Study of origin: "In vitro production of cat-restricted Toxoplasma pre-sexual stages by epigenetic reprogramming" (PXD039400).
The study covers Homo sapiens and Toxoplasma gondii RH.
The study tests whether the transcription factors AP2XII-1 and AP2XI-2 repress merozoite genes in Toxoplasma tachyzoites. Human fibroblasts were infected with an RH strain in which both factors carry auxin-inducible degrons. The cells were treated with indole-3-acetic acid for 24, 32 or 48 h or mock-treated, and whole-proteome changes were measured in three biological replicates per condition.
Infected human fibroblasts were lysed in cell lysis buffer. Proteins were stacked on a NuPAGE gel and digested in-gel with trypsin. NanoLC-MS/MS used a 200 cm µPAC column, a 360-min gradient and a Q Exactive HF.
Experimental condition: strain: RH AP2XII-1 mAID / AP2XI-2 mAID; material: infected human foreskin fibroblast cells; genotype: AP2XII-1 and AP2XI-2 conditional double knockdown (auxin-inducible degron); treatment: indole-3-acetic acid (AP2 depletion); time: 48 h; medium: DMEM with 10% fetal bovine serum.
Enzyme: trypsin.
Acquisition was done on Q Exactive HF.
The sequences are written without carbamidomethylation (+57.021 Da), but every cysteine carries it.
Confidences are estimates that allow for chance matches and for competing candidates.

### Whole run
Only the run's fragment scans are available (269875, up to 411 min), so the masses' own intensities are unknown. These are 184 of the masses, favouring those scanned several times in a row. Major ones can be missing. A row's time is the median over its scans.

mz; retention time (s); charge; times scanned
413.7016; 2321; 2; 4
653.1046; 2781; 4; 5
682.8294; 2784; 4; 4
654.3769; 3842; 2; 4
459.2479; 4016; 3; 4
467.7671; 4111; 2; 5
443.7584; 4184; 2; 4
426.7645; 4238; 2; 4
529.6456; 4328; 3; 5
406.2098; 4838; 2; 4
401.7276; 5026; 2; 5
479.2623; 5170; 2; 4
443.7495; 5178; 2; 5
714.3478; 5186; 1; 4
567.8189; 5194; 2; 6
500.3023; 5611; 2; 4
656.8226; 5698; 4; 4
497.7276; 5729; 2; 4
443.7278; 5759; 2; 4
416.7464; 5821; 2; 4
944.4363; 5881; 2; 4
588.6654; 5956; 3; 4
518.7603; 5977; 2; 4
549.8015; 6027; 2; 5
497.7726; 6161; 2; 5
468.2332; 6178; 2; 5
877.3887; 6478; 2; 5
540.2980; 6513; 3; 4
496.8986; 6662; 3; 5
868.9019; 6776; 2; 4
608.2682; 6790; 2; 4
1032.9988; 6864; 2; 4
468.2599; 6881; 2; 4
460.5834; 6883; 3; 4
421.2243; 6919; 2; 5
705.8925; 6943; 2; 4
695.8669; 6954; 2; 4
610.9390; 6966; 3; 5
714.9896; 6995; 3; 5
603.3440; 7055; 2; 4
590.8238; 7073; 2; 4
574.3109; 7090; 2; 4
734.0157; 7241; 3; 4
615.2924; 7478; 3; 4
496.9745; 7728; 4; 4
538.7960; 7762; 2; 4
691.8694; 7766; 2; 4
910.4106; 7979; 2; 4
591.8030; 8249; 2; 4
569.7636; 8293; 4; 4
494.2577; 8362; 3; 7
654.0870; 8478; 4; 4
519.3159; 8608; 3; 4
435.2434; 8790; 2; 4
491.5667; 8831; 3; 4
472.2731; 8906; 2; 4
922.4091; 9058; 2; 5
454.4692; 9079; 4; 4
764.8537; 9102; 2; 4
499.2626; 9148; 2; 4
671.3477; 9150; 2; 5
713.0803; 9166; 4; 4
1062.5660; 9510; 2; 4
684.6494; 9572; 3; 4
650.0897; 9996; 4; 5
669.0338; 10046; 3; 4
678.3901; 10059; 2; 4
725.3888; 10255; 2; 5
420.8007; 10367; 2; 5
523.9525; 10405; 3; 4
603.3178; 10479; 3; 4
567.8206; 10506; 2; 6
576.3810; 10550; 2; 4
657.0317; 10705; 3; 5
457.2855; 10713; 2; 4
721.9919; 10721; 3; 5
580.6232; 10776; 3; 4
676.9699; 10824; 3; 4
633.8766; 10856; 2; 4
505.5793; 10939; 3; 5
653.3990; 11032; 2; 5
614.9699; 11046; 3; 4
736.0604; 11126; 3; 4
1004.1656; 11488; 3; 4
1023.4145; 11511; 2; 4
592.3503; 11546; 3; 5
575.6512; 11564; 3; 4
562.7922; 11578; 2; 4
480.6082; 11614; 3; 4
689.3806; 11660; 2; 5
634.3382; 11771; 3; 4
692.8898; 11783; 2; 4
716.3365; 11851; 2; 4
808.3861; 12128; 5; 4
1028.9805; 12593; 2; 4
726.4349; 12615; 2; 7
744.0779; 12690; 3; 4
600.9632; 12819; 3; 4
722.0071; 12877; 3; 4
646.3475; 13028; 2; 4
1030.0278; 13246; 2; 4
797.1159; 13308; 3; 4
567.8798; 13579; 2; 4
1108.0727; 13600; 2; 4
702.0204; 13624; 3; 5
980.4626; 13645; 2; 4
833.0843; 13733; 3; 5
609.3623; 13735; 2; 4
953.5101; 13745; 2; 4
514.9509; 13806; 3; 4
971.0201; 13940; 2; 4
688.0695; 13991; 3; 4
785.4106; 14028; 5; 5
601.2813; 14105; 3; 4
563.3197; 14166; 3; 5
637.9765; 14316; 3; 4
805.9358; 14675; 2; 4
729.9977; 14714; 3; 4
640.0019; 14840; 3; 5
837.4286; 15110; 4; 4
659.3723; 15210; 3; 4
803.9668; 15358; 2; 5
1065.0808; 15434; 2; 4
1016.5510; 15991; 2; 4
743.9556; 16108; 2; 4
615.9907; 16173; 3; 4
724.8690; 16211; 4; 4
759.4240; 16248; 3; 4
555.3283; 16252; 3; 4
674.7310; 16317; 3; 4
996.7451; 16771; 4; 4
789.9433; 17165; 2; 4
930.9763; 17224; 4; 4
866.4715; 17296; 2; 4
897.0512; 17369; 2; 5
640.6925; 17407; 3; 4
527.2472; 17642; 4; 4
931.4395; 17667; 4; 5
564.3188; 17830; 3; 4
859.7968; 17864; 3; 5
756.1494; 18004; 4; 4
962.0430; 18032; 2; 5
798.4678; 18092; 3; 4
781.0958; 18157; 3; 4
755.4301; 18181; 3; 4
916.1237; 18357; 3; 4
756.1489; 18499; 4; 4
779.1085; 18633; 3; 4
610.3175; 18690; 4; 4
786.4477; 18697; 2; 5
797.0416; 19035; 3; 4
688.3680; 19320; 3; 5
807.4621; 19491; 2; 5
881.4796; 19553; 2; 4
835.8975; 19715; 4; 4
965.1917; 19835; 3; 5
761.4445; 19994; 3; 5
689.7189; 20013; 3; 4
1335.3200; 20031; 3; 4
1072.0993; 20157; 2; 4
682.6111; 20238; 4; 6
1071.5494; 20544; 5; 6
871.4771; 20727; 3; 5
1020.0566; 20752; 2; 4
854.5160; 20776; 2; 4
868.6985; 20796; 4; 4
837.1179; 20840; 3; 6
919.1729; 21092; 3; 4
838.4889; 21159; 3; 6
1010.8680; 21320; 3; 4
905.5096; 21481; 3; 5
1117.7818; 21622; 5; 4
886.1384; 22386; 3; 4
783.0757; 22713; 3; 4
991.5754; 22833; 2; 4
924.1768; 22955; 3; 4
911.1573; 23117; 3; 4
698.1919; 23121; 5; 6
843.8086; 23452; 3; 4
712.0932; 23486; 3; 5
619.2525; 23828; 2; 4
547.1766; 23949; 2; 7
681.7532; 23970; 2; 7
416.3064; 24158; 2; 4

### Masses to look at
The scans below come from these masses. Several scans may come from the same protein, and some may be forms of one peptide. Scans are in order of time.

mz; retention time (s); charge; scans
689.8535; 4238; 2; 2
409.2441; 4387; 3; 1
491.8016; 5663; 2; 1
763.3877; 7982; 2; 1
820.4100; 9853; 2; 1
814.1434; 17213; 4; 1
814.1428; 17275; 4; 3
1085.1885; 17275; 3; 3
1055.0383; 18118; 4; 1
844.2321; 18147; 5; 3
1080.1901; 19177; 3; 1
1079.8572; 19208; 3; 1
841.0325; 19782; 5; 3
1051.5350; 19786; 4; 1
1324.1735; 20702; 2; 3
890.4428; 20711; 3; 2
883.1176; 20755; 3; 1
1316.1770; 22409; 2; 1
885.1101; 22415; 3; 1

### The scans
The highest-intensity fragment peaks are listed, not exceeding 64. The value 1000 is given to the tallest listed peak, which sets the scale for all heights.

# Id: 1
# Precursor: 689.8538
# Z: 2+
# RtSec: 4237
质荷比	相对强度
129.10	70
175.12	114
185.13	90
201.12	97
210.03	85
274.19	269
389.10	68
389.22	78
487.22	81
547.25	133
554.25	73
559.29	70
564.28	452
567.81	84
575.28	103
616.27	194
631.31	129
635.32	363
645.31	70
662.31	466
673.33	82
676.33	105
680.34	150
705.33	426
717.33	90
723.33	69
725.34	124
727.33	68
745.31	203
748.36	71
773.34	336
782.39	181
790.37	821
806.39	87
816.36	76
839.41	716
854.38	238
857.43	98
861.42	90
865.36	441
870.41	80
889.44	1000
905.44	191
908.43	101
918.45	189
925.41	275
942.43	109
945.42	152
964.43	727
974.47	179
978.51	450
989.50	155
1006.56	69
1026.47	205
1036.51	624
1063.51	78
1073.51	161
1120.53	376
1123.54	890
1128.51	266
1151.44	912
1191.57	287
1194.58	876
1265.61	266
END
Peaks accounted for: y1 (175.12) | y2 (274.19) | y3 (389.22) | y5 (575.28) | y6 (662.31) | y7 (790.37) | y8 (889.44) | y9 (1036.51) | y10 (1123.54) | y11 (1194.58) | y12 (1265.61) | b2 (185.13) | y7-NH3 (773.34)
Ranked matches:
1) IAASFVQSADDVR (firm)
From: Pyruvate kinase (BN1205_077720, A0A0F7UWM4, Toxoplasma gondii)

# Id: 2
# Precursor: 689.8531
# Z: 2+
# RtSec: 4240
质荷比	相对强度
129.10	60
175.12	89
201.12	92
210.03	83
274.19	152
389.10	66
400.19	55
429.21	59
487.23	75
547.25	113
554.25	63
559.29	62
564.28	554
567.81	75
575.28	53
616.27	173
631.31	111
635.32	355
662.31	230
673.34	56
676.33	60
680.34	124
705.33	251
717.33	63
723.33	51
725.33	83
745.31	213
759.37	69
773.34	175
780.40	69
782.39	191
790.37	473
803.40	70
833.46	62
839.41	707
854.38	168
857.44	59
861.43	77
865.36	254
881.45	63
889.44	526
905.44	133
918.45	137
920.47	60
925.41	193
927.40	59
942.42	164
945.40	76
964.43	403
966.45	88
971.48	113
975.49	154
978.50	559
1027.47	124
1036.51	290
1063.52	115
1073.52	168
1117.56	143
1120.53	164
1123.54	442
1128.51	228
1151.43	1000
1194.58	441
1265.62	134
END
The same precursor as scan 1 and at about the same time. The peaks in common include that scan's y5, y6, y7, y8, y9, y10, y11 and y12.
Peaks accounted for: y1 (175.12) | y2 (274.19) | y5 (575.28) | y6 (662.31) | y7 (790.37) | y8 (889.44) | y9 (1036.51) | y10 (1123.54) | y11 (1194.58) | y12 (1265.62) | y7-NH3 (773.34)
Ranked matches:
1) IAASFVQSADDVR (firm)
From: Pyruvate kinase (BN1205_077720, A0A0F7UWM4, Toxoplasma gondii)

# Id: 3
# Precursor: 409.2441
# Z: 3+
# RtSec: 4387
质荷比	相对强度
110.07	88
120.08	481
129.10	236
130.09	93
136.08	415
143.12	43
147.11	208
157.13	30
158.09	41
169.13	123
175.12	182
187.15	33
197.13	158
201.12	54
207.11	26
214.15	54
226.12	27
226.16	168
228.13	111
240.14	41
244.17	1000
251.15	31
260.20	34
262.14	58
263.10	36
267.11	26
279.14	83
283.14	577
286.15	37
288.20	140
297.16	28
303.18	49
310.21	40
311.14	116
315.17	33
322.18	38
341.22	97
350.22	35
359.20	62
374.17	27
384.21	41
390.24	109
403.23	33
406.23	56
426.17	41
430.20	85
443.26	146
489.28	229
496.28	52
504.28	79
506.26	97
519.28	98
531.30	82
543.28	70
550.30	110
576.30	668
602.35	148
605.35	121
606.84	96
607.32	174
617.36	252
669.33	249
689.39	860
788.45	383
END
Peaks accounted for: y1 (147.11) | y2 (262.14) | y3 (390.24) | y4 (519.28) | y5 (576.30) | y6 (689.39) | y7 (788.45) | y8(2+) (443.26) | b2 (228.13) | b3 (341.22) | y1-H2O (129.10) | y1-NH3 (130.09) | b10-H2O(2+) (531.30) | internal GEK-H2O (297.16) | internal LPV (310.21) | internal GEK (315.17) | internal GEKD (430.20) | internal PVIGE (496.28)
Ranked matches:
1) VQLPVIGEKDK (firm)
From: Pyruvate kinase (BN1205_077720, A0A0F7UWM4, Toxoplasma gondii)

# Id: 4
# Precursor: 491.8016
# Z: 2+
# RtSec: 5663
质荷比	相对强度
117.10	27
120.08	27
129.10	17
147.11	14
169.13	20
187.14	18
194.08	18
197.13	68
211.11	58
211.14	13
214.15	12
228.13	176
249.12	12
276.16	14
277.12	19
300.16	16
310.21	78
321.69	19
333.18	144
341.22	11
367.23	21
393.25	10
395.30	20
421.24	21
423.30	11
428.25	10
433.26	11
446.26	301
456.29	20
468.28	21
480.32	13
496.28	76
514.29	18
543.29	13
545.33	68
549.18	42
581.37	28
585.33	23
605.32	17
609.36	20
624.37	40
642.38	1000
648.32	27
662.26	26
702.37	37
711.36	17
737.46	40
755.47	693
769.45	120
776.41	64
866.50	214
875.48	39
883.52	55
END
Compared with scan 3, the neutral mass is about 243.12 Da lighter. The peaks in common include that scan's b2, b3 and y1. Moved by the same mass, divided by the ion's charge: scan 3's y4 to 276.16 (y2 here), y5 to 333.18 (y3 here), y6 to 446.26 (y4 here), y7 to 545.33 (y5 here), y8(2+) to 321.69 (y6(2+) here).
Peaks accounted for: y1 (147.11) | y2 (276.16) | y3 (333.18) | y4 (446.26) | y5 (545.33) | y6 (642.38) | y6(2+) (321.69) | y7 (755.47) | y8 (883.52) | b2 (228.13) | b3 (341.22) | y1-H2O (129.10) | y4-H2O (428.25) | y6-H2O (624.37) | y7-H2O (737.46) | y8-NH3 (866.50) | y8-H2O(2+) (433.26) | b2-NH3 (211.11) | b4-NH3 (421.24) | internal PV-CO (169.13) | internal PV (197.13) | internal LP (211.14) | internal IGE (300.16) | internal LPV (310.21) | internal PVIG (367.23) | internal LPVI (423.30) | internal PVIGE (496.28)
Ranked matches:
1) VQLPVIGEK (firm)
From: Pyruvate kinase (BN1205_077720, A0A0F7UWM4, Toxoplasma gondii)

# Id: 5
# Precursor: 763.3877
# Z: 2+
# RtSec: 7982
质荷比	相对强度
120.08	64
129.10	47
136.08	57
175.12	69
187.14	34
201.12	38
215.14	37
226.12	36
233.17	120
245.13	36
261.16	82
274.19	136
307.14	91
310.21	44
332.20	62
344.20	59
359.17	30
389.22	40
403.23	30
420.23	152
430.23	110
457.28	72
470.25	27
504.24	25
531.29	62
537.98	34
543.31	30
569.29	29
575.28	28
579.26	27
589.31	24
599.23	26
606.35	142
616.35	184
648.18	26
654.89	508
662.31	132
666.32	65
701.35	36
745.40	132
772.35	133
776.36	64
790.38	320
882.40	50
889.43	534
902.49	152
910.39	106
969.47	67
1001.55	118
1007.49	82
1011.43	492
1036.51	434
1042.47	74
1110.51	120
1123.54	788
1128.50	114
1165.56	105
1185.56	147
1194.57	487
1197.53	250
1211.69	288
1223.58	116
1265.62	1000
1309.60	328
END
Relative to scan 1, the neutral mass is about 147.07 Da heavier. The peaks in common include scan 1's y5, y6, y7, y8, y9, y10, y11 and y12. Shifted by that mass: that scan's b2 to 332.20 (b3 here).
Peaks accounted for: y1 (175.12) | y2 (274.19) | y3 (389.22) | y4 (504.24) | y5 (575.28) | y6 (662.31) | y7 (790.38) | y8 (889.43) | y9 (1036.51) | y10 (1123.54) | y11 (1194.57) | y12 (1265.62) | b2 (261.16) | b3 (332.20) | b4 (403.23) | y7-H2O (772.35) | a2 (233.17) | imm. F (120.08)
Ranked matches:
1) FIAASFVQSADDVR (firm)
From: Pyruvate kinase (BN1205_077720, A0A0F7UWM4, Toxoplasma gondii)

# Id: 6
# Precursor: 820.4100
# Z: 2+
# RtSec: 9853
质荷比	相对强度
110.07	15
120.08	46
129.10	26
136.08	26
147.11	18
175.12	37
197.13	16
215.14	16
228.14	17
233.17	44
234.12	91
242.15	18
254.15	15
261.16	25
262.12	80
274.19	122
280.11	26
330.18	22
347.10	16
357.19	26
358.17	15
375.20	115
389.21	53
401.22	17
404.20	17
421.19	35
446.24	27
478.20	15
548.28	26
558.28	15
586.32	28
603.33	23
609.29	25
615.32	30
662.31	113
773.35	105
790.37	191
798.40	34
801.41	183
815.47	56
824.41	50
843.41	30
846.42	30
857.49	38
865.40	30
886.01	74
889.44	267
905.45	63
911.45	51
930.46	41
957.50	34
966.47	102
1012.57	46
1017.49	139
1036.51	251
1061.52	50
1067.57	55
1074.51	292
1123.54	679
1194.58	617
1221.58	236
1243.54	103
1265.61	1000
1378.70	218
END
Relative to scan 5, the neutral mass is about 114.04 Da heavier. Shared peaks include scan 5's y3, y6, y7, y8, y9, y10, y11 and y12. Shifted by that mass: that scan's b2 to 375.20 (b3 here), b3 to 446.24 (b4 here).
Peaks accounted for: y1 (175.12) | y2 (274.19) | y3 (389.21) | y6 (662.31) | y7 (790.37) | y8 (889.44) | y9 (1036.51) | y10 (1123.54) | y11 (1194.58) | y12 (1265.61) | y13 (1378.70) | b2 (262.12) | b3 (375.20) | b4 (446.24) | y7-NH3 (773.35) | b3-H2O (357.19) | a2 (234.12) | internal VQ (228.14) | internal FI-CO (233.17) | internal FI (261.16) | imm. F (120.08)
Ranked matches:
1) NFIAASFVQSADDVR (firm)
From: Pyruvate kinase (BN1205_077720, A0A0F7UWM4, Toxoplasma gondii)

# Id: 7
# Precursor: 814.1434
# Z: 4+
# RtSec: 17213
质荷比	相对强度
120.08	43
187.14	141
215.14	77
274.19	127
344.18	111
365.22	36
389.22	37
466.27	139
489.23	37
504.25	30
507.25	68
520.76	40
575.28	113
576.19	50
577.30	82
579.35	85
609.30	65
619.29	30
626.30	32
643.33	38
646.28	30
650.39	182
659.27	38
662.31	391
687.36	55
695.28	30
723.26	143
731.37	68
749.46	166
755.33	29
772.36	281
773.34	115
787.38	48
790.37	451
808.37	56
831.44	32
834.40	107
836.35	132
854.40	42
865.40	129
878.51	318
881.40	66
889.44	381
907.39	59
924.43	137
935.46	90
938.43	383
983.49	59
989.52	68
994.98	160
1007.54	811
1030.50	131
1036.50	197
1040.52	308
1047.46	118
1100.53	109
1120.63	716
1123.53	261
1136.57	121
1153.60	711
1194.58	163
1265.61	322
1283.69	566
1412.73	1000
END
Compared with scan 6, the neutral mass is about 1613.74 Da heavier. The peaks in common include that scan's y3, y6, y7, y8, y9, y10, y11 and y12.
Peaks accounted for: y2 (274.19) | y3 (389.22) | y4 (504.25) | y5 (575.28) | y6 (662.31) | y7 (790.37) | y8 (889.44) | y9 (1036.50) | y10 (1123.53) | y11 (1194.58) | y12 (1265.61) | b5 (609.30) | b8 (983.49) | b9 (1040.52) | b9(2+) (520.76) | b10 (1153.60) | b10(2+) (577.30) | b16(2+) (938.43) | b17(2+) (994.98) | b18(2+) (1030.50) | y7-H2O (772.36) | y7-NH3 (773.34) | b10-NH3 (1136.57) | b20-H2O(2+) (1100.53) | internal PM(+15.99)GCN (576.19) | internal PM(+15.99)GCNF (723.26) | imm. F (120.08)
Ranked matches:
1) DKHDILNFGIPM(+15.99)GCNFIAASFVQSADDVR (firm)
From: Pyruvate kinase (BN1205_077720, A0A0F7UWM4, Toxoplasma gondii)

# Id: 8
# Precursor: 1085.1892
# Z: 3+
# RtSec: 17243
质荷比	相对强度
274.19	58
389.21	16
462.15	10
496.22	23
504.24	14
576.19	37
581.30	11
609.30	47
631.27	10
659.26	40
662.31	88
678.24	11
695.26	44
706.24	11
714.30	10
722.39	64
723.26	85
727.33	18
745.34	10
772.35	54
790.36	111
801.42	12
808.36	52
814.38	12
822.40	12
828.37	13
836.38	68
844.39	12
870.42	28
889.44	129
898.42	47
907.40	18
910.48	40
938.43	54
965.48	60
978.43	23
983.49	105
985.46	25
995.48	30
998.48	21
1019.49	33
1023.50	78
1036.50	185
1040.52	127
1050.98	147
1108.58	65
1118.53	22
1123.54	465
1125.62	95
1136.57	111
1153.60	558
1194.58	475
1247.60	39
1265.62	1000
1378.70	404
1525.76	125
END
Same neutral mass as scan 7, in a different charge state. Recurring here: that scan's y3, y4, y6, y8, y9, y10, y11 and y12.
Peaks accounted for: y2 (274.19) | y3 (389.21) | y4 (504.24) | y6 (662.31) | y8 (889.44) | y9 (1036.50) | y10 (1123.54) | y11 (1194.58) | y12 (1265.62) | y13 (1378.70) | y14 (1525.76) | y19(2+) (1050.98) | b4 (496.22) | b5 (609.30) | b6 (722.39) | b8 (983.49) | b9 (1040.52) | b10 (1153.60) | b16(2+) (938.43) | y7-H2O (772.35) | y9-NH3 (1019.49) | y12-H2O (1247.60) | b8-H2O (965.48) | b9-NH3 (1023.50) | b10-NH3 (1136.57) | a5 (581.30) | internal PM(+15.99)GC (462.15) | internal PM(+15.99)GCN (576.19) | internal PM(+15.99)GCNF (723.26)
Ranked matches:
1) DKHDILNFGIPM(+15.99)GCNFIAASFVQSADDVR (firm)
From: Pyruvate kinase (BN1205_077720, A0A0F7UWM4, Toxoplasma gondii)

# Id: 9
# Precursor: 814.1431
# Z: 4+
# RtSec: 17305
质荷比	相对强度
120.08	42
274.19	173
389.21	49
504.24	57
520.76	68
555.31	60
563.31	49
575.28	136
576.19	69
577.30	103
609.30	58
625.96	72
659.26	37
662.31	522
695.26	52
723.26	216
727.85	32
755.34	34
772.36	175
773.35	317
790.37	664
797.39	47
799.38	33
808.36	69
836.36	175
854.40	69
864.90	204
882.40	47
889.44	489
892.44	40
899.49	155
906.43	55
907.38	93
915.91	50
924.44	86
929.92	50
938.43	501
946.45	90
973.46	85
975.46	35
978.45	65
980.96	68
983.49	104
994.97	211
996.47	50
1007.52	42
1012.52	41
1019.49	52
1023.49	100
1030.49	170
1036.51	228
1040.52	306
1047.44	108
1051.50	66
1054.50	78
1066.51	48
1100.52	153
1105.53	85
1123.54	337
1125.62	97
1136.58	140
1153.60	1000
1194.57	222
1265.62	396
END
The same precursor as scan 7, but 2 min later. Shared peaks include that scan's y5, y6, y7, y8, y9, y10, y11 and y12.
Peaks accounted for: y2 (274.19) | y3 (389.21) | y4 (504.24) | y5 (575.28) | y6 (662.31) | y7 (790.37) | y8 (889.44) | y9 (1036.51) | y10 (1123.54) | y11 (1194.57) | y12 (1265.62) | b5 (609.30) | b8 (983.49) | b9 (1040.52) | b9(2+) (520.76) | b10 (1153.60) | b10(2+) (577.30) | b15(2+) (864.90) | b16(2+) (938.43) | b16(3+) (625.96) | b17(2+) (994.97) | b18(2+) (1030.49) | y7-H2O (772.36) | y7-NH3 (773.35) | y9-NH3 (1019.49) | y10-H2O (1105.53) | b9-NH3 (1023.49) | b10-NH3 (1136.58) | b16-NH3(2+) (929.92) | b20-H2O(2+) (1100.52) | a9 (1012.52) | internal PM(+15.99)GCN (576.19) | internal PM(+15.99)GCNF (723.26) | imm. F (120.08)
Ranked matches:
1) DKHDILNFGIPM(+15.99)GCNFIAASFVQSADDVR (firm)
From: Pyruvate kinase (BN1205_077720, A0A0F7UWM4, Toxoplasma gondii)
Another precursor seems to contribute: FHGILDQGEGVLIIFDEPPVDK/3 at m/z 813.43, with y5 (555.31) | y7 (799.38) | y8 (946.45) | b10 (1054.50)

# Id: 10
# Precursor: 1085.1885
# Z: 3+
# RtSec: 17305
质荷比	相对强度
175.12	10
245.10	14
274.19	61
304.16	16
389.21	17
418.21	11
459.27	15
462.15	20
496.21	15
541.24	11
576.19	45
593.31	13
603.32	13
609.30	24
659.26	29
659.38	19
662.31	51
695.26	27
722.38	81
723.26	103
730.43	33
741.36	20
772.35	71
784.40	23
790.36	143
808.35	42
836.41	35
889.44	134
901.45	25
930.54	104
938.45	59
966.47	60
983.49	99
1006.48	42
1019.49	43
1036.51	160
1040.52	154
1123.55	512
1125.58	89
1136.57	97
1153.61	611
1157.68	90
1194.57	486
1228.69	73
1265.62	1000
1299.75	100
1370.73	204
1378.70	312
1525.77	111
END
Same neutral mass as scan 9, in a different charge state and at about the same time. Recurring here: that scan's y3, y6, y7, y8, y9, y10, y11 and y12.
Peaks accounted for: y1 (175.12) | y2 (274.19) | y3 (389.21) | y6 (662.31) | y7 (790.36) | y8 (889.44) | y9 (1036.51) | y10 (1123.55) | y11 (1194.57) | y12 (1265.62) | y13 (1378.70) | y14 (1525.77) | b4 (496.21) | b5 (609.30) | b6 (722.38) | b7 (836.41) | b8 (983.49) | b9 (1040.52) | b10 (1153.61) | b16(2+) (938.45) | y7-H2O (772.35) | y9-NH3 (1019.49) | b8-NH3 (966.47) | b10-NH3 (1136.57) | internal PM(+15.99) (245.10) | internal PM(+15.99)GC (462.15) | internal PM(+15.99)GCN (576.19) | internal PM(+15.99)GCNF (723.26)
Ranked matches:
1) DKHDILNFGIPM(+15.99)GCNFIAASFVQSADDVR (firm)
From: Pyruvate kinase (BN1205_077720, A0A0F7UWM4, Toxoplasma gondii)

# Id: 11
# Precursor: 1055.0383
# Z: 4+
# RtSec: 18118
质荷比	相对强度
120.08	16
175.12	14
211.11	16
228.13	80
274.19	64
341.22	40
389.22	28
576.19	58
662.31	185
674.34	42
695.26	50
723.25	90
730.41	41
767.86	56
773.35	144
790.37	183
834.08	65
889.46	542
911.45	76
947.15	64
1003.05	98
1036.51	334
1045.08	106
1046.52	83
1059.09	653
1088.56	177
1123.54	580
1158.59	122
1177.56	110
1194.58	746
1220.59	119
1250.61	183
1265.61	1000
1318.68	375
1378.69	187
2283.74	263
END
Compared with scan 8, this peptide measures about 963.58 Da heavier. Shared peaks include scan 8's y2, y3, y6, y9, y10, y11, y12 and y13.
Peaks accounted for: y1 (175.12) | y2 (274.19) | y3 (389.22) | y6 (662.31) | y7 (790.37) | y9 (1036.51) | y10 (1123.54) | y11 (1194.58) | y12 (1265.61) | y13 (1378.69) | b2 (228.13) | b3 (341.22) | b19(2+) (1059.09) | b25(3+) (947.15) | y7-NH3 (773.35) | y11-NH3 (1177.56) | b2-NH3 (211.11) | internal PM(+15.99)GCN (576.19) | imm. F (120.08)
Ranked matches:
1) VQLPVIGEKDKHDILNFGIPM(+15.99)GCNFIAASFVQSADDVR (good)
From: Pyruvate kinase (BN1205_077720, A0A0F7UWM4, Toxoplasma gondii)

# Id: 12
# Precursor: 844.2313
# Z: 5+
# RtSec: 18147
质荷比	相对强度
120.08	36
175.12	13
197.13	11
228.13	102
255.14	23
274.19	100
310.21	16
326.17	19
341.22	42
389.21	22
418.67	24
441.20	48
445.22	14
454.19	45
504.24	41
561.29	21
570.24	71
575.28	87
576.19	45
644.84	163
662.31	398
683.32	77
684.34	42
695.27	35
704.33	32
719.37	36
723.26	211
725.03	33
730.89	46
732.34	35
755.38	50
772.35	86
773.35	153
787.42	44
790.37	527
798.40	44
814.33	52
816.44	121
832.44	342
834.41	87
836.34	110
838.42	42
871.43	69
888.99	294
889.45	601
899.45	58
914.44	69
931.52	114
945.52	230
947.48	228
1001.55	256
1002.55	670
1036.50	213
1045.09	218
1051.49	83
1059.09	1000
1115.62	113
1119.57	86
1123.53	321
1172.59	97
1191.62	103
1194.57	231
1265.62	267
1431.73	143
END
The same neutral mass as scan 11, in a different charge state and at about the same time. Recurring here: scan 11's y2, y3, y6, y7, y9, y10, y11 and y12.
Peaks accounted for: y1 (175.12) | y2 (274.19) | y3 (389.21) | y4 (504.24) | y5 (575.28) | y6 (662.31) | y7 (790.37) | y8(2+) (445.22) | y9 (1036.50) | y10 (1123.53) | y11 (1194.57) | y12 (1265.62) | b2 (228.13) | b3 (341.22) | b18(2+) (1002.55) | b19(2+) (1059.09) | y7-H2O (772.35) | y7-NH3 (773.35) | y8-H2O (871.43) | internal PV (197.13) | internal LPV (310.21) | internal PM(+15.99)GCN (576.19) | internal PM(+15.99)GCNF (723.26) | imm. F (120.08)
Ranked matches:
1) VQLPVIGEKDKHDILNFGIPM(+15.99)GCNFIAASFVQSADDVR (good)
From: Pyruvate kinase (BN1205_077720, A0A0F7UWM4, Toxoplasma gondii)

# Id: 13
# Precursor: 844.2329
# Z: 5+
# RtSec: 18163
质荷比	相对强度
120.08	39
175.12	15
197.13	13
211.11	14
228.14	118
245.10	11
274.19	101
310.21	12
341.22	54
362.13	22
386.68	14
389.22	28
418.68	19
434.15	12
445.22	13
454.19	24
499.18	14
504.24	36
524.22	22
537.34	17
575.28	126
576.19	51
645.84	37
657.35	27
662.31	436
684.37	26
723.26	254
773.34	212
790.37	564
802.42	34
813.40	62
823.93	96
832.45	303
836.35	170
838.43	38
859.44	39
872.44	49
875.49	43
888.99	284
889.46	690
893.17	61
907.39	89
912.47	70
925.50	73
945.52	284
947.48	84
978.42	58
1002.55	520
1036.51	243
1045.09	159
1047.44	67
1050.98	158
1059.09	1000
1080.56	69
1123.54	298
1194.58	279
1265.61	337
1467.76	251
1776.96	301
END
The same neutral mass as scan 11, at another charge. Shared peaks include scan 11's y2, y3, y6, y7, y9, y10, y11 and y12.
Peaks accounted for: y1 (175.12) | y2 (274.19) | y3 (389.22) | y4 (504.24) | y5 (575.28) | y6 (662.31) | y7 (790.37) | y8(2+) (445.22) | y9 (1036.51) | y10 (1123.54) | y11 (1194.58) | y12 (1265.61) | y19(2+) (1050.98) | b2 (228.14) | b3 (341.22) | b5 (537.34) | b18(2+) (1002.55) | b19(2+) (1059.09) | y7-NH3 (773.34) | y7-H2O(2+) (386.68) | b2-NH3 (211.11) | b26-H2O(2+) (1467.76) | internal PV (197.13) | internal PM(+15.99) (245.10) | internal LPV (310.21) | internal PM(+15.99)GCN (576.19) | internal PM(+15.99)GCNF (723.26) | imm. F (120.08)
Ranked matches:
1) VQLPVIGEKDKHDILNFGIPM(+15.99)GCNFIAASFVQSADDVR (good)
From: Pyruvate kinase (BN1205_077720, A0A0F7UWM4, Toxoplasma gondii)

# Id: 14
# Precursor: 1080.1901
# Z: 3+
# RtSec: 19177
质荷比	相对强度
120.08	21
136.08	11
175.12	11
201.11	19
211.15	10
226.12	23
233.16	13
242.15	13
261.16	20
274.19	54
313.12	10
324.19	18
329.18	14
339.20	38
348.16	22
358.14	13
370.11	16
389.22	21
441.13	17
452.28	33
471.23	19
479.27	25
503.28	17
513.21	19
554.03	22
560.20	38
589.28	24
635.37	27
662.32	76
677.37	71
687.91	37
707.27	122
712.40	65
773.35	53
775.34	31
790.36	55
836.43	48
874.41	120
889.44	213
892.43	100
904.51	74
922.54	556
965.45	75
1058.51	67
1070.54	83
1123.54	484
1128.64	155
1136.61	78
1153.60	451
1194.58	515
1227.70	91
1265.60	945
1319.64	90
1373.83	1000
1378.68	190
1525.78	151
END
Peaks accounted for: y1 (175.12) | y2 (274.19) | y3 (389.22) | y6 (662.32) | y7 (790.36) | y8 (889.44) | y10 (1123.54) | y11 (1194.58) | y12 (1265.60) | y13 (1378.68) | y14 (1525.78) | b7 (836.43) | b10 (1153.60) | y7-NH3 (773.35) | y11-NH3(2+) (589.28) | b2-H2O (226.12) | internal IP (211.15) | internal FI-CO (233.16) | internal FI (261.16) | internal PMGCN (560.20) | internal PMGCNF (707.27) | imm. F (120.08)
Ranked matches:
1) DKHDILNFGIPMGCNFIAASFVQSADDVR picked at isotope +1 (fair)
2) DKHDILNFGIPMGCN(+0.98)FIAASFVQSADDVR (speculative)
From: Pyruvate kinase (BN1205_077720, A0A0F7UWM4, Toxoplasma gondii)

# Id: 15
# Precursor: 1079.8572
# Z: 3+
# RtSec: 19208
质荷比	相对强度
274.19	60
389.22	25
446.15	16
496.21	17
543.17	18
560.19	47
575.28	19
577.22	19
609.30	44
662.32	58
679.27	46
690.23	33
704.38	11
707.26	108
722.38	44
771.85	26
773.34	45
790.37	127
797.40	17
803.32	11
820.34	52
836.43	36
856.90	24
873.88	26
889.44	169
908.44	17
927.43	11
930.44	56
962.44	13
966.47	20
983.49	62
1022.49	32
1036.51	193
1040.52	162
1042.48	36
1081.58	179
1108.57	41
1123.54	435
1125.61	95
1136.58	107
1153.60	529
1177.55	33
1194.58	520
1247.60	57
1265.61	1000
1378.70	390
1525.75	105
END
Compared with scan 9, this peptide measures about 15.99 Da lighter. Recurring here: scan 9's y5, y6, y7, y8, y9, y10, y11 and y12. Shifted by that mass, divided by the ion's charge: that scan's b15(2+) to 856.90, b16(2+) to 930.44, b18(2+) to 1022.49.
Peaks accounted for: y2 (274.19) | y3 (389.22) | y5 (575.28) | y6 (662.32) | y7 (790.37) | y8 (889.44) | y9 (1036.51) | y10 (1123.54) | y11 (1194.58) | y12 (1265.61) | y13 (1378.70) | y14 (1525.75) | b4 (496.21) | b5 (609.30) | b6 (722.38) | b7 (836.43) | b8 (983.49) | b9 (1040.52) | b10 (1153.60) | b15(2+) (856.90) | b16(2+) (930.44) | b18(2+) (1022.49) | y7-NH3 (773.34) | y11-NH3 (1177.55) | y12-H2O (1247.60) | b6-H2O (704.38) | b8-NH3 (966.47) | b10-NH3 (1136.58) | a10 (1125.61) | internal PMGC (446.15) | internal PMGCN (560.19) | internal PMGCNF (707.26)
Ranked matches:
1) DKHDILNFGIPMGCNFIAASFVQSADDVR (firm)
From: Pyruvate kinase (BN1205_077720, A0A0F7UWM4, Toxoplasma gondii)

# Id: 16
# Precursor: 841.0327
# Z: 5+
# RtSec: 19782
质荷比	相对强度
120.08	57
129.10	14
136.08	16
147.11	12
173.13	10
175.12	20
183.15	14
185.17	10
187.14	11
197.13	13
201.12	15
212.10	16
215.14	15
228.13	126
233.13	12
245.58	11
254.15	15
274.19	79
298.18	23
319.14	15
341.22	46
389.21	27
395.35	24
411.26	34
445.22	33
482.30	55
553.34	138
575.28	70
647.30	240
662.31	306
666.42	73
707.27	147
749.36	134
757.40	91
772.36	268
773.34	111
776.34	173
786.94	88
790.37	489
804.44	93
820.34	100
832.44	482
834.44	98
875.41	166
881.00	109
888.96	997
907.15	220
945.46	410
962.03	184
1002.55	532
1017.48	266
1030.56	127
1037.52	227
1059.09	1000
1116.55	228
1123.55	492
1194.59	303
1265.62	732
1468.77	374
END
Against scan 12, the neutral mass is about 15.99 Da lighter. Recurring here: that scan's y3, y5, y6, y7, y8(2+), y10, y11 and y12.
Peaks accounted for: y1 (175.12) | y2 (274.19) | y3 (389.21) | y5 (575.28) | y6 (662.31) | y7 (790.37) | y8(2+) (445.22) | y10 (1123.55) | y11 (1194.59) | y12 (1265.62) | b2 (228.13) | b3 (341.22) | b14(2+) (786.94) | b18(2+) (1002.55) | b19(2+) (1059.09) | b26(2+) (1468.77) | y7-H2O (772.36) | y7-NH3 (773.34) | internal PV (197.13) | internal PMGCNF (707.27) | imm. F (120.08)
Ranked matches:
1) VQLPVIGEKDKHDILNFGIPMGCNFIAASFVQSADDVR (good)
From: Pyruvate kinase (BN1205_077720, A0A0F7UWM4, Toxoplasma gondii)

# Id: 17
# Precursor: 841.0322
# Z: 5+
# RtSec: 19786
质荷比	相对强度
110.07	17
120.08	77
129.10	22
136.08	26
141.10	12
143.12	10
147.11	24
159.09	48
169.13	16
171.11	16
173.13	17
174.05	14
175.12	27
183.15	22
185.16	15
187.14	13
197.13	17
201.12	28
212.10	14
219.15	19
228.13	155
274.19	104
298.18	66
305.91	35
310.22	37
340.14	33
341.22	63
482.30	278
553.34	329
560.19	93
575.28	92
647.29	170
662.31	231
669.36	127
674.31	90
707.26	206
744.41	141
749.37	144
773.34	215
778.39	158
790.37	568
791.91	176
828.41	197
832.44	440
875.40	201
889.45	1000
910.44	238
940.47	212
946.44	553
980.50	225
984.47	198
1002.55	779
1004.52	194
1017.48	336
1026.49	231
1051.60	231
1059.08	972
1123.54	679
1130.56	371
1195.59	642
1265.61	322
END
The same precursor as scan 16 and at about the same time. Recurring here: that scan's b19(2+), y1, y2, y5, y6, y7, y10 and y12.
Peaks accounted for: y1 (175.12) | y2 (274.19) | y5 (575.28) | y6 (662.31) | y7 (790.37) | y8 (889.45) | y10 (1123.54) | y12 (1265.61) | b2 (228.13) | b3 (341.22) | b18(2+) (1002.55) | b19(2+) (1059.08) | y7-NH3 (773.34) | internal IG-CO (143.12) | internal PV-CO (169.13) | internal IG (171.11) | internal PV (197.13) | internal LPV (310.22) | internal PMGCNF (707.26) | imm. H (110.07) | imm. F (120.08)
Ranked matches:
1) VQLPVIGEKDKHDILNFGIPMGCNFIAASFVQSADDVR (good)
From: Pyruvate kinase (BN1205_077720, A0A0F7UWM4, Toxoplasma gondii)

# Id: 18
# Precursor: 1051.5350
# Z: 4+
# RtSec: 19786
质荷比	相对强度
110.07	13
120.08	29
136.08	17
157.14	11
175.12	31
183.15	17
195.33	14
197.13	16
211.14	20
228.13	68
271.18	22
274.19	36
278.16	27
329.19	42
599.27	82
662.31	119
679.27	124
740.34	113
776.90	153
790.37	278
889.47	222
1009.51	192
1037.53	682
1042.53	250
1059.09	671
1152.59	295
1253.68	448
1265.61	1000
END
Peaks accounted for: y1 (175.12) | y2 (274.19) | y6 (662.31) | y7 (790.37) | y12 (1265.61) | b2 (228.13) | b19(2+) (1059.09) | internal LP-CO (183.15) | internal PV (197.13) | internal LP (211.14) | imm. H (110.07) | imm. F (120.08)
Ranked matches:
1) VQLPVIGEKDKHDILNFGIPMGCN(+0.98)FIAASFVQSADDVR picked at isotope +1 (tentative)
2) VQLPVIGEKDKHDILNFGIPMGCNFIAASFVQSADDVR picked at isotope +2 (speculative)
From: Pyruvate kinase (BN1205_077720, A0A0F7UWM4, Toxoplasma gondii), if the peptide is right

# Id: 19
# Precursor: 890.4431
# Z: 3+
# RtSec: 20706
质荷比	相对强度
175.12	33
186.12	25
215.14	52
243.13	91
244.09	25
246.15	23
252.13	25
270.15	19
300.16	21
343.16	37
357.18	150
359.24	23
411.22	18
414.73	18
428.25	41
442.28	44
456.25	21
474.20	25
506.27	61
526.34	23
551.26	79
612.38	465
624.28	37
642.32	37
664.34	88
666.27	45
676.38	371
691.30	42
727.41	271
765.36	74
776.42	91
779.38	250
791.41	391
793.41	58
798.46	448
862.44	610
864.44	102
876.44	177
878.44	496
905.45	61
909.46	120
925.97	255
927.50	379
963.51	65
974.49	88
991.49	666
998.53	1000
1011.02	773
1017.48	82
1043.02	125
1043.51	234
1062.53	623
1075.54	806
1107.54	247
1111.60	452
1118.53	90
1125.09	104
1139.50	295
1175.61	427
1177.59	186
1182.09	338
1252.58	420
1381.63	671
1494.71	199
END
Peaks accounted for: y1 (175.12) | y2 (246.15) | y3 (359.24) | y4 (506.27) | y6 (676.38) | y7 (791.41) | y8 (862.44) | y9 (991.49) | y10 (1062.53) | y11 (1175.61) | y19(2+) (1043.02) | y20(2+) (1107.54) | b2 (243.13) | b3 (357.18) | b4 (456.25) | b6 (642.32) | b11 (1252.58) | b12 (1381.63) | b13 (1494.71) | y4-CH4SO (442.28) | y6-CH4SO (612.38) | y7-CH4SO (727.41) | y10-CH4SO (998.53) | y19-CH4SO(2+) (1011.02) | y20-CH4SO(2+) (1075.54) | a2 (215.14) | a4 (428.25) | internal ADG (244.09) | internal EGL (300.16) | internal ENV (343.16)
Ranked matches:
1) IENVEGLVNFDEILAEADGIM(+15.99)IAR and a sodium ion in place of a proton (+21.982 Da), position not fixed by the fragments (good)
From: Pyruvate kinase (BN1205_077720, A0A0F7UWM4, Toxoplasma gondii)

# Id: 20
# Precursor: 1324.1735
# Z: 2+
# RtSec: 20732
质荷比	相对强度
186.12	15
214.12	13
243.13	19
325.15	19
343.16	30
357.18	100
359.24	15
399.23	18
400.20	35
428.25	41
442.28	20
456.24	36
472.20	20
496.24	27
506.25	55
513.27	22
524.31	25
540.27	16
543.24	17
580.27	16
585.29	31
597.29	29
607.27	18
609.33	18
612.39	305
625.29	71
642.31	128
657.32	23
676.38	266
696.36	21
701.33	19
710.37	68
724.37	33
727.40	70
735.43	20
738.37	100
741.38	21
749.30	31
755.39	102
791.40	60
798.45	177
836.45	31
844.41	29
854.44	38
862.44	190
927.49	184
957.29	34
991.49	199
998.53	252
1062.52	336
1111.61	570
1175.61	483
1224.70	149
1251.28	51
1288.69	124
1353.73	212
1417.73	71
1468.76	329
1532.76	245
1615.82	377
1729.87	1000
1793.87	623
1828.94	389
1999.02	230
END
Compared with scan 19, this peptide measures about 21.98 Da lighter. The peaks in common include that scan's b6, y3, y6, y7, y8, y9, y10 and y11.
Peaks accounted for: y3 (359.24) | y6 (676.38) | y7 (791.40) | y8 (862.44) | y9 (991.49) | y10 (1062.52) | y11 (1175.61) | y12 (1288.69) | y13 (1417.73) | y14 (1532.76) | y16 (1793.87) | b2 (243.13) | b3 (357.18) | b4 (456.24) | b5 (585.29) | b6 (642.31) | b7 (755.39) | y4-CH4SO (442.28) | y6-CH4SO (612.39) | y7-CH4SO (727.40) | y8-CH4SO (798.45) | y9-CH4SO (927.49) | y10-CH4SO (998.53) | y11-CH4SO (1111.61) | y12-CH4SO (1224.70) | y13-CH4SO (1353.73) | y14-CH4SO (1468.76) | y15-CH4SO (1615.82) | y16-CH4SO (1729.87) | y17-CH4SO (1828.94) | b6-NH3 (625.29) | b7-NH3 (738.37) | b8-H2O (836.45) | a4 (428.25) | internal ENV-H2O (325.15) | internal ENV (343.16) | internal ENVE (472.20)
Ranked matches:
1) IENVEGLVNFDEILAEADGIM(+15.99)IAR (firm)
From: Pyruvate kinase (BN1205_077720, A0A0F7UWM4, Toxoplasma gondii)

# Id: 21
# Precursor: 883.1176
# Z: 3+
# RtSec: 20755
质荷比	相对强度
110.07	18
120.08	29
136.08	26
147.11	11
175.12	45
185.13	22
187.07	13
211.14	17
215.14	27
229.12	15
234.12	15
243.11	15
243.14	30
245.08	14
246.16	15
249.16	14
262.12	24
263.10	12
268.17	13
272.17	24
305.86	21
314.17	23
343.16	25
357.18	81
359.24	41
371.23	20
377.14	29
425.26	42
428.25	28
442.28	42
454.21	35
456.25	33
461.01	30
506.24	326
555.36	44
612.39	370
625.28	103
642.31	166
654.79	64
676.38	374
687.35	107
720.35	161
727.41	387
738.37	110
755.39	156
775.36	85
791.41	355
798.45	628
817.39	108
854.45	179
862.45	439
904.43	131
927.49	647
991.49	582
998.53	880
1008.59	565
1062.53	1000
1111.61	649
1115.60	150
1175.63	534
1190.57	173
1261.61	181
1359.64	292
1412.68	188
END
Same neutral mass as scan 20, at another charge and at about the same time. Shared peaks include scan 20's b7, y3, y6, y7, y8, y9, y10 and y11.
Peaks accounted for: y1 (175.12) | y2 (246.16) | y3 (359.24) | y6 (676.38) | y7 (791.41) | y8 (862.45) | y9 (991.49) | y10 (1062.53) | y11 (1175.63) | b2 (243.14) | b3 (357.18) | b4 (456.25) | b6 (642.31) | b7 (755.39) | b8 (854.45) | b12 (1359.64) | y4-CH4SO (442.28) | y5-CH4SO (555.36) | y6-CH4SO (612.39) | y7-CH4SO (727.41) | y8-CH4SO (798.45) | y9-CH4SO (927.49) | y10-CH4SO (998.53) | y11-CH4SO (1111.61) | b6-NH3 (625.28) | b7-NH3 (738.37) | a2 (215.14) | a4 (428.25) | internal LA (185.13) | internal EG (187.07) | internal VE (229.12) | internal NF-CO (234.12) | internal DE (245.08) | internal NF (262.12) | internal FD (263.10) | internal LAE (314.17) | internal ENV (343.16) | internal NFD (377.14) | imm. F (120.08)
Ranked matches:
1) IENVEGLVNFDEILAEADGIM(+15.99)IAR (firm)
From: Pyruvate kinase (BN1205_077720, A0A0F7UWM4, Toxoplasma gondii)

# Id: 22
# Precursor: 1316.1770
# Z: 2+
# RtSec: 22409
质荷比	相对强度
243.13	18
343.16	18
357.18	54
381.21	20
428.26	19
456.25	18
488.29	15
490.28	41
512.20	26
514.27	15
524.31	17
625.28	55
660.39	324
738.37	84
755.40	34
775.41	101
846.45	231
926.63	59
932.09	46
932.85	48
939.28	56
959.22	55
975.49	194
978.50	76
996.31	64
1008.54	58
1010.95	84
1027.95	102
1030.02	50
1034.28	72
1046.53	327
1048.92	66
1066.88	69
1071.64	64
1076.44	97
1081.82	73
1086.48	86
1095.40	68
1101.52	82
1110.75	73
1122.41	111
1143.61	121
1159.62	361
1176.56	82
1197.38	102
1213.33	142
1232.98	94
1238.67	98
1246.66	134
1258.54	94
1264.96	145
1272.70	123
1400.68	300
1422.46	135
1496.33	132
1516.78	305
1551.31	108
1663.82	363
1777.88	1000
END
Against scan 21, the neutral mass is about 15.99 Da lighter. The peaks in common include that scan's b2, b3, b4 and b7. Moved by the same mass: that scan's y6 to 660.39, y7 to 775.41, y8 to 846.45, y9 to 975.49, y10 to 1046.53.
Peaks accounted for: y4 (490.28) | y6 (660.39) | y7 (775.41) | y8 (846.45) | y9 (975.49) | y10 (1046.53) | y11 (1159.62) | y12 (1272.70) | y14 (1516.78) | y16 (1777.88) | b2 (243.13) | b3 (357.18) | b4 (456.25) | b7 (755.40) | b6-NH3 (625.28) | b7-NH3 (738.37) | internal ENV (343.16)
Ranked matches:
1) IENVEGLVNFDEILAEADGIMIAR (firm)
From: Pyruvate kinase (BN1205_077720, A0A0F7UWM4, Toxoplasma gondii)

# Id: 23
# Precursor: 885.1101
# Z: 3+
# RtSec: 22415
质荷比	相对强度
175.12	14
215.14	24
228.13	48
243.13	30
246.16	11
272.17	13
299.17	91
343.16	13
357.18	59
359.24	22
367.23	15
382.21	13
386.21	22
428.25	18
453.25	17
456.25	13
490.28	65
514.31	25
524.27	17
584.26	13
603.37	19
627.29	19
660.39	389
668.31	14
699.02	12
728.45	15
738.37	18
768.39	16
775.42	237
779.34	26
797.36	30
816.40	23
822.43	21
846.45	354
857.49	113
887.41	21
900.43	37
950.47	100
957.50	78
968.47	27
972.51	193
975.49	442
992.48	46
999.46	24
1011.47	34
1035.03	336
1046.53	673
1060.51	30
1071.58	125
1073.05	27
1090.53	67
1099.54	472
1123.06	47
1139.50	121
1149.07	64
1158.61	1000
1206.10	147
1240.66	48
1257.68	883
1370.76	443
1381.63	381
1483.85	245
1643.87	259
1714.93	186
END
Relative to scan 19, the neutral mass is about 16.00 Da lighter. Shared peaks include that scan's b2, b3, b4, b12, y1, y2 and y3. Shifted by that mass: scan 19's y4 to 490.28, y6 to 660.39, y7 to 775.42, y8 to 846.45, y9 to 975.49.
Peaks accounted for: y1 (175.12) | y2 (246.16) | y3 (359.24) | y4 (490.28) | y5 (603.37) | y6 (660.39) | y7 (775.42) | y8 (846.45) | y9 (975.49) | y10 (1046.53) | y16(2+) (900.43) | y19(2+) (1035.03) | y20(2+) (1099.54) | y21(2+) (1149.07) | y22(2+) (1206.10) | b2 (243.13) | b3 (357.18) | b4 (456.25) | b12 (1381.63) | y9-H2O (957.50) | y20-H2O(2+) (1090.53) | b7-NH3 (738.37) | a2 (215.14) | a4 (428.25) | internal ENV (343.16)
Ranked matches:
1) IENVEGLVNFDEILAEADGIMIAR with a sodium ion in place of a proton (+21.982 Da); the site is not settled (good)
From: Pyruvate kinase (BN1205_077720, A0A0F7UWM4, Toxoplasma gondii)

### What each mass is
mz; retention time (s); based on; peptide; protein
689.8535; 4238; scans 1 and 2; IAASFVQSADDVR; Pyruvate kinase (A0A0F7UWM4)
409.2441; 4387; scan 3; VQLPVIGEKDK; Pyruvate kinase (A0A0F7UWM4)
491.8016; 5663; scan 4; VQLPVIGEK; Pyruvate kinase (A0A0F7UWM4)
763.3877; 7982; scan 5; FIAASFVQSADDVR; Pyruvate kinase (A0A0F7UWM4)
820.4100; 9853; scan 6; NFIAASFVQSADDVR; Pyruvate kinase (A0A0F7UWM4)
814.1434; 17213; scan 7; DKHDILNFGIPM(+15.99)GCNFIAASFVQSADDVR; Pyruvate kinase (A0A0F7UWM4)
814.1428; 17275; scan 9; DKHDILNFGIPM(+15.99)GCNFIAASFVQSADDVR; Pyruvate kinase (A0A0F7UWM4)
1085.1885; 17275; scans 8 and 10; DKHDILNFGIPM(+15.99)GCNFIAASFVQSADDVR; Pyruvate kinase (A0A0F7UWM4)
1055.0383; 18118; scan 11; VQLPVIGEKDKHDILNFGIPM(+15.99)GCNFIAASFVQSADDVR; Pyruvate kinase (A0A0F7UWM4)
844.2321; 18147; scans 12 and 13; VQLPVIGEKDKHDILNFGIPM(+15.99)GCNFIAASFVQSADDVR; Pyruvate kinase (A0A0F7UWM4)
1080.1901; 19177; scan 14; DKHDILNFGIPMGCNFIAASFVQSADDVR picked at isotope +1 (uncertain); Pyruvate kinase (A0A0F7UWM4)
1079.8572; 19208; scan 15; DKHDILNFGIPMGCNFIAASFVQSADDVR; Pyruvate kinase (A0A0F7UWM4)
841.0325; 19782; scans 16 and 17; VQLPVIGEKDKHDILNFGIPMGCNFIAASFVQSADDVR; Pyruvate kinase (A0A0F7UWM4)
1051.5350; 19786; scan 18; VQLPVIGEKDKHDILNFGIPMGCN(+0.98)FIAASFVQSADDVR picked at isotope +1 (only a guess); Pyruvate kinase (A0A0F7UWM4), if the peptide is right
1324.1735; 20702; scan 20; IENVEGLVNFDEILAEADGIM(+15.99)IAR; Pyruvate kinase (A0A0F7UWM4)
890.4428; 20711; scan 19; IENVEGLVNFDEILAEADGIM(+15.99)IAR, carrying a sodium ion in place of a proton (+21.982 Da) at an undetermined site; Pyruvate kinase (A0A0F7UWM4)
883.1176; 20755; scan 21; IENVEGLVNFDEILAEADGIM(+15.99)IAR; Pyruvate kinase (A0A0F7UWM4)
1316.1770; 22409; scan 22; IENVEGLVNFDEILAEADGIMIAR; Pyruvate kinase (A0A0F7UWM4)
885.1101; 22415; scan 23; IENVEGLVNFDEILAEADGIMIAR with a sodium ion in place of a proton (+21.982 Da) (unlocalised); Pyruvate kinase (A0A0F7UWM4)

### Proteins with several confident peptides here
- Scans 1, 2, 3, 4, 5, 6, 7, 8, 9, 10, 11, 12, 13, 14, 15, 16, 17, 19, 20, 21, 22 and 23: 8 peptides of Pyruvate kinase (BN1205_077720, A0A0F7UWM4, Toxoplasma gondii). These scans cover residues 220-257 and 276-299 of its 531 residues. Scan 18 may belong here too.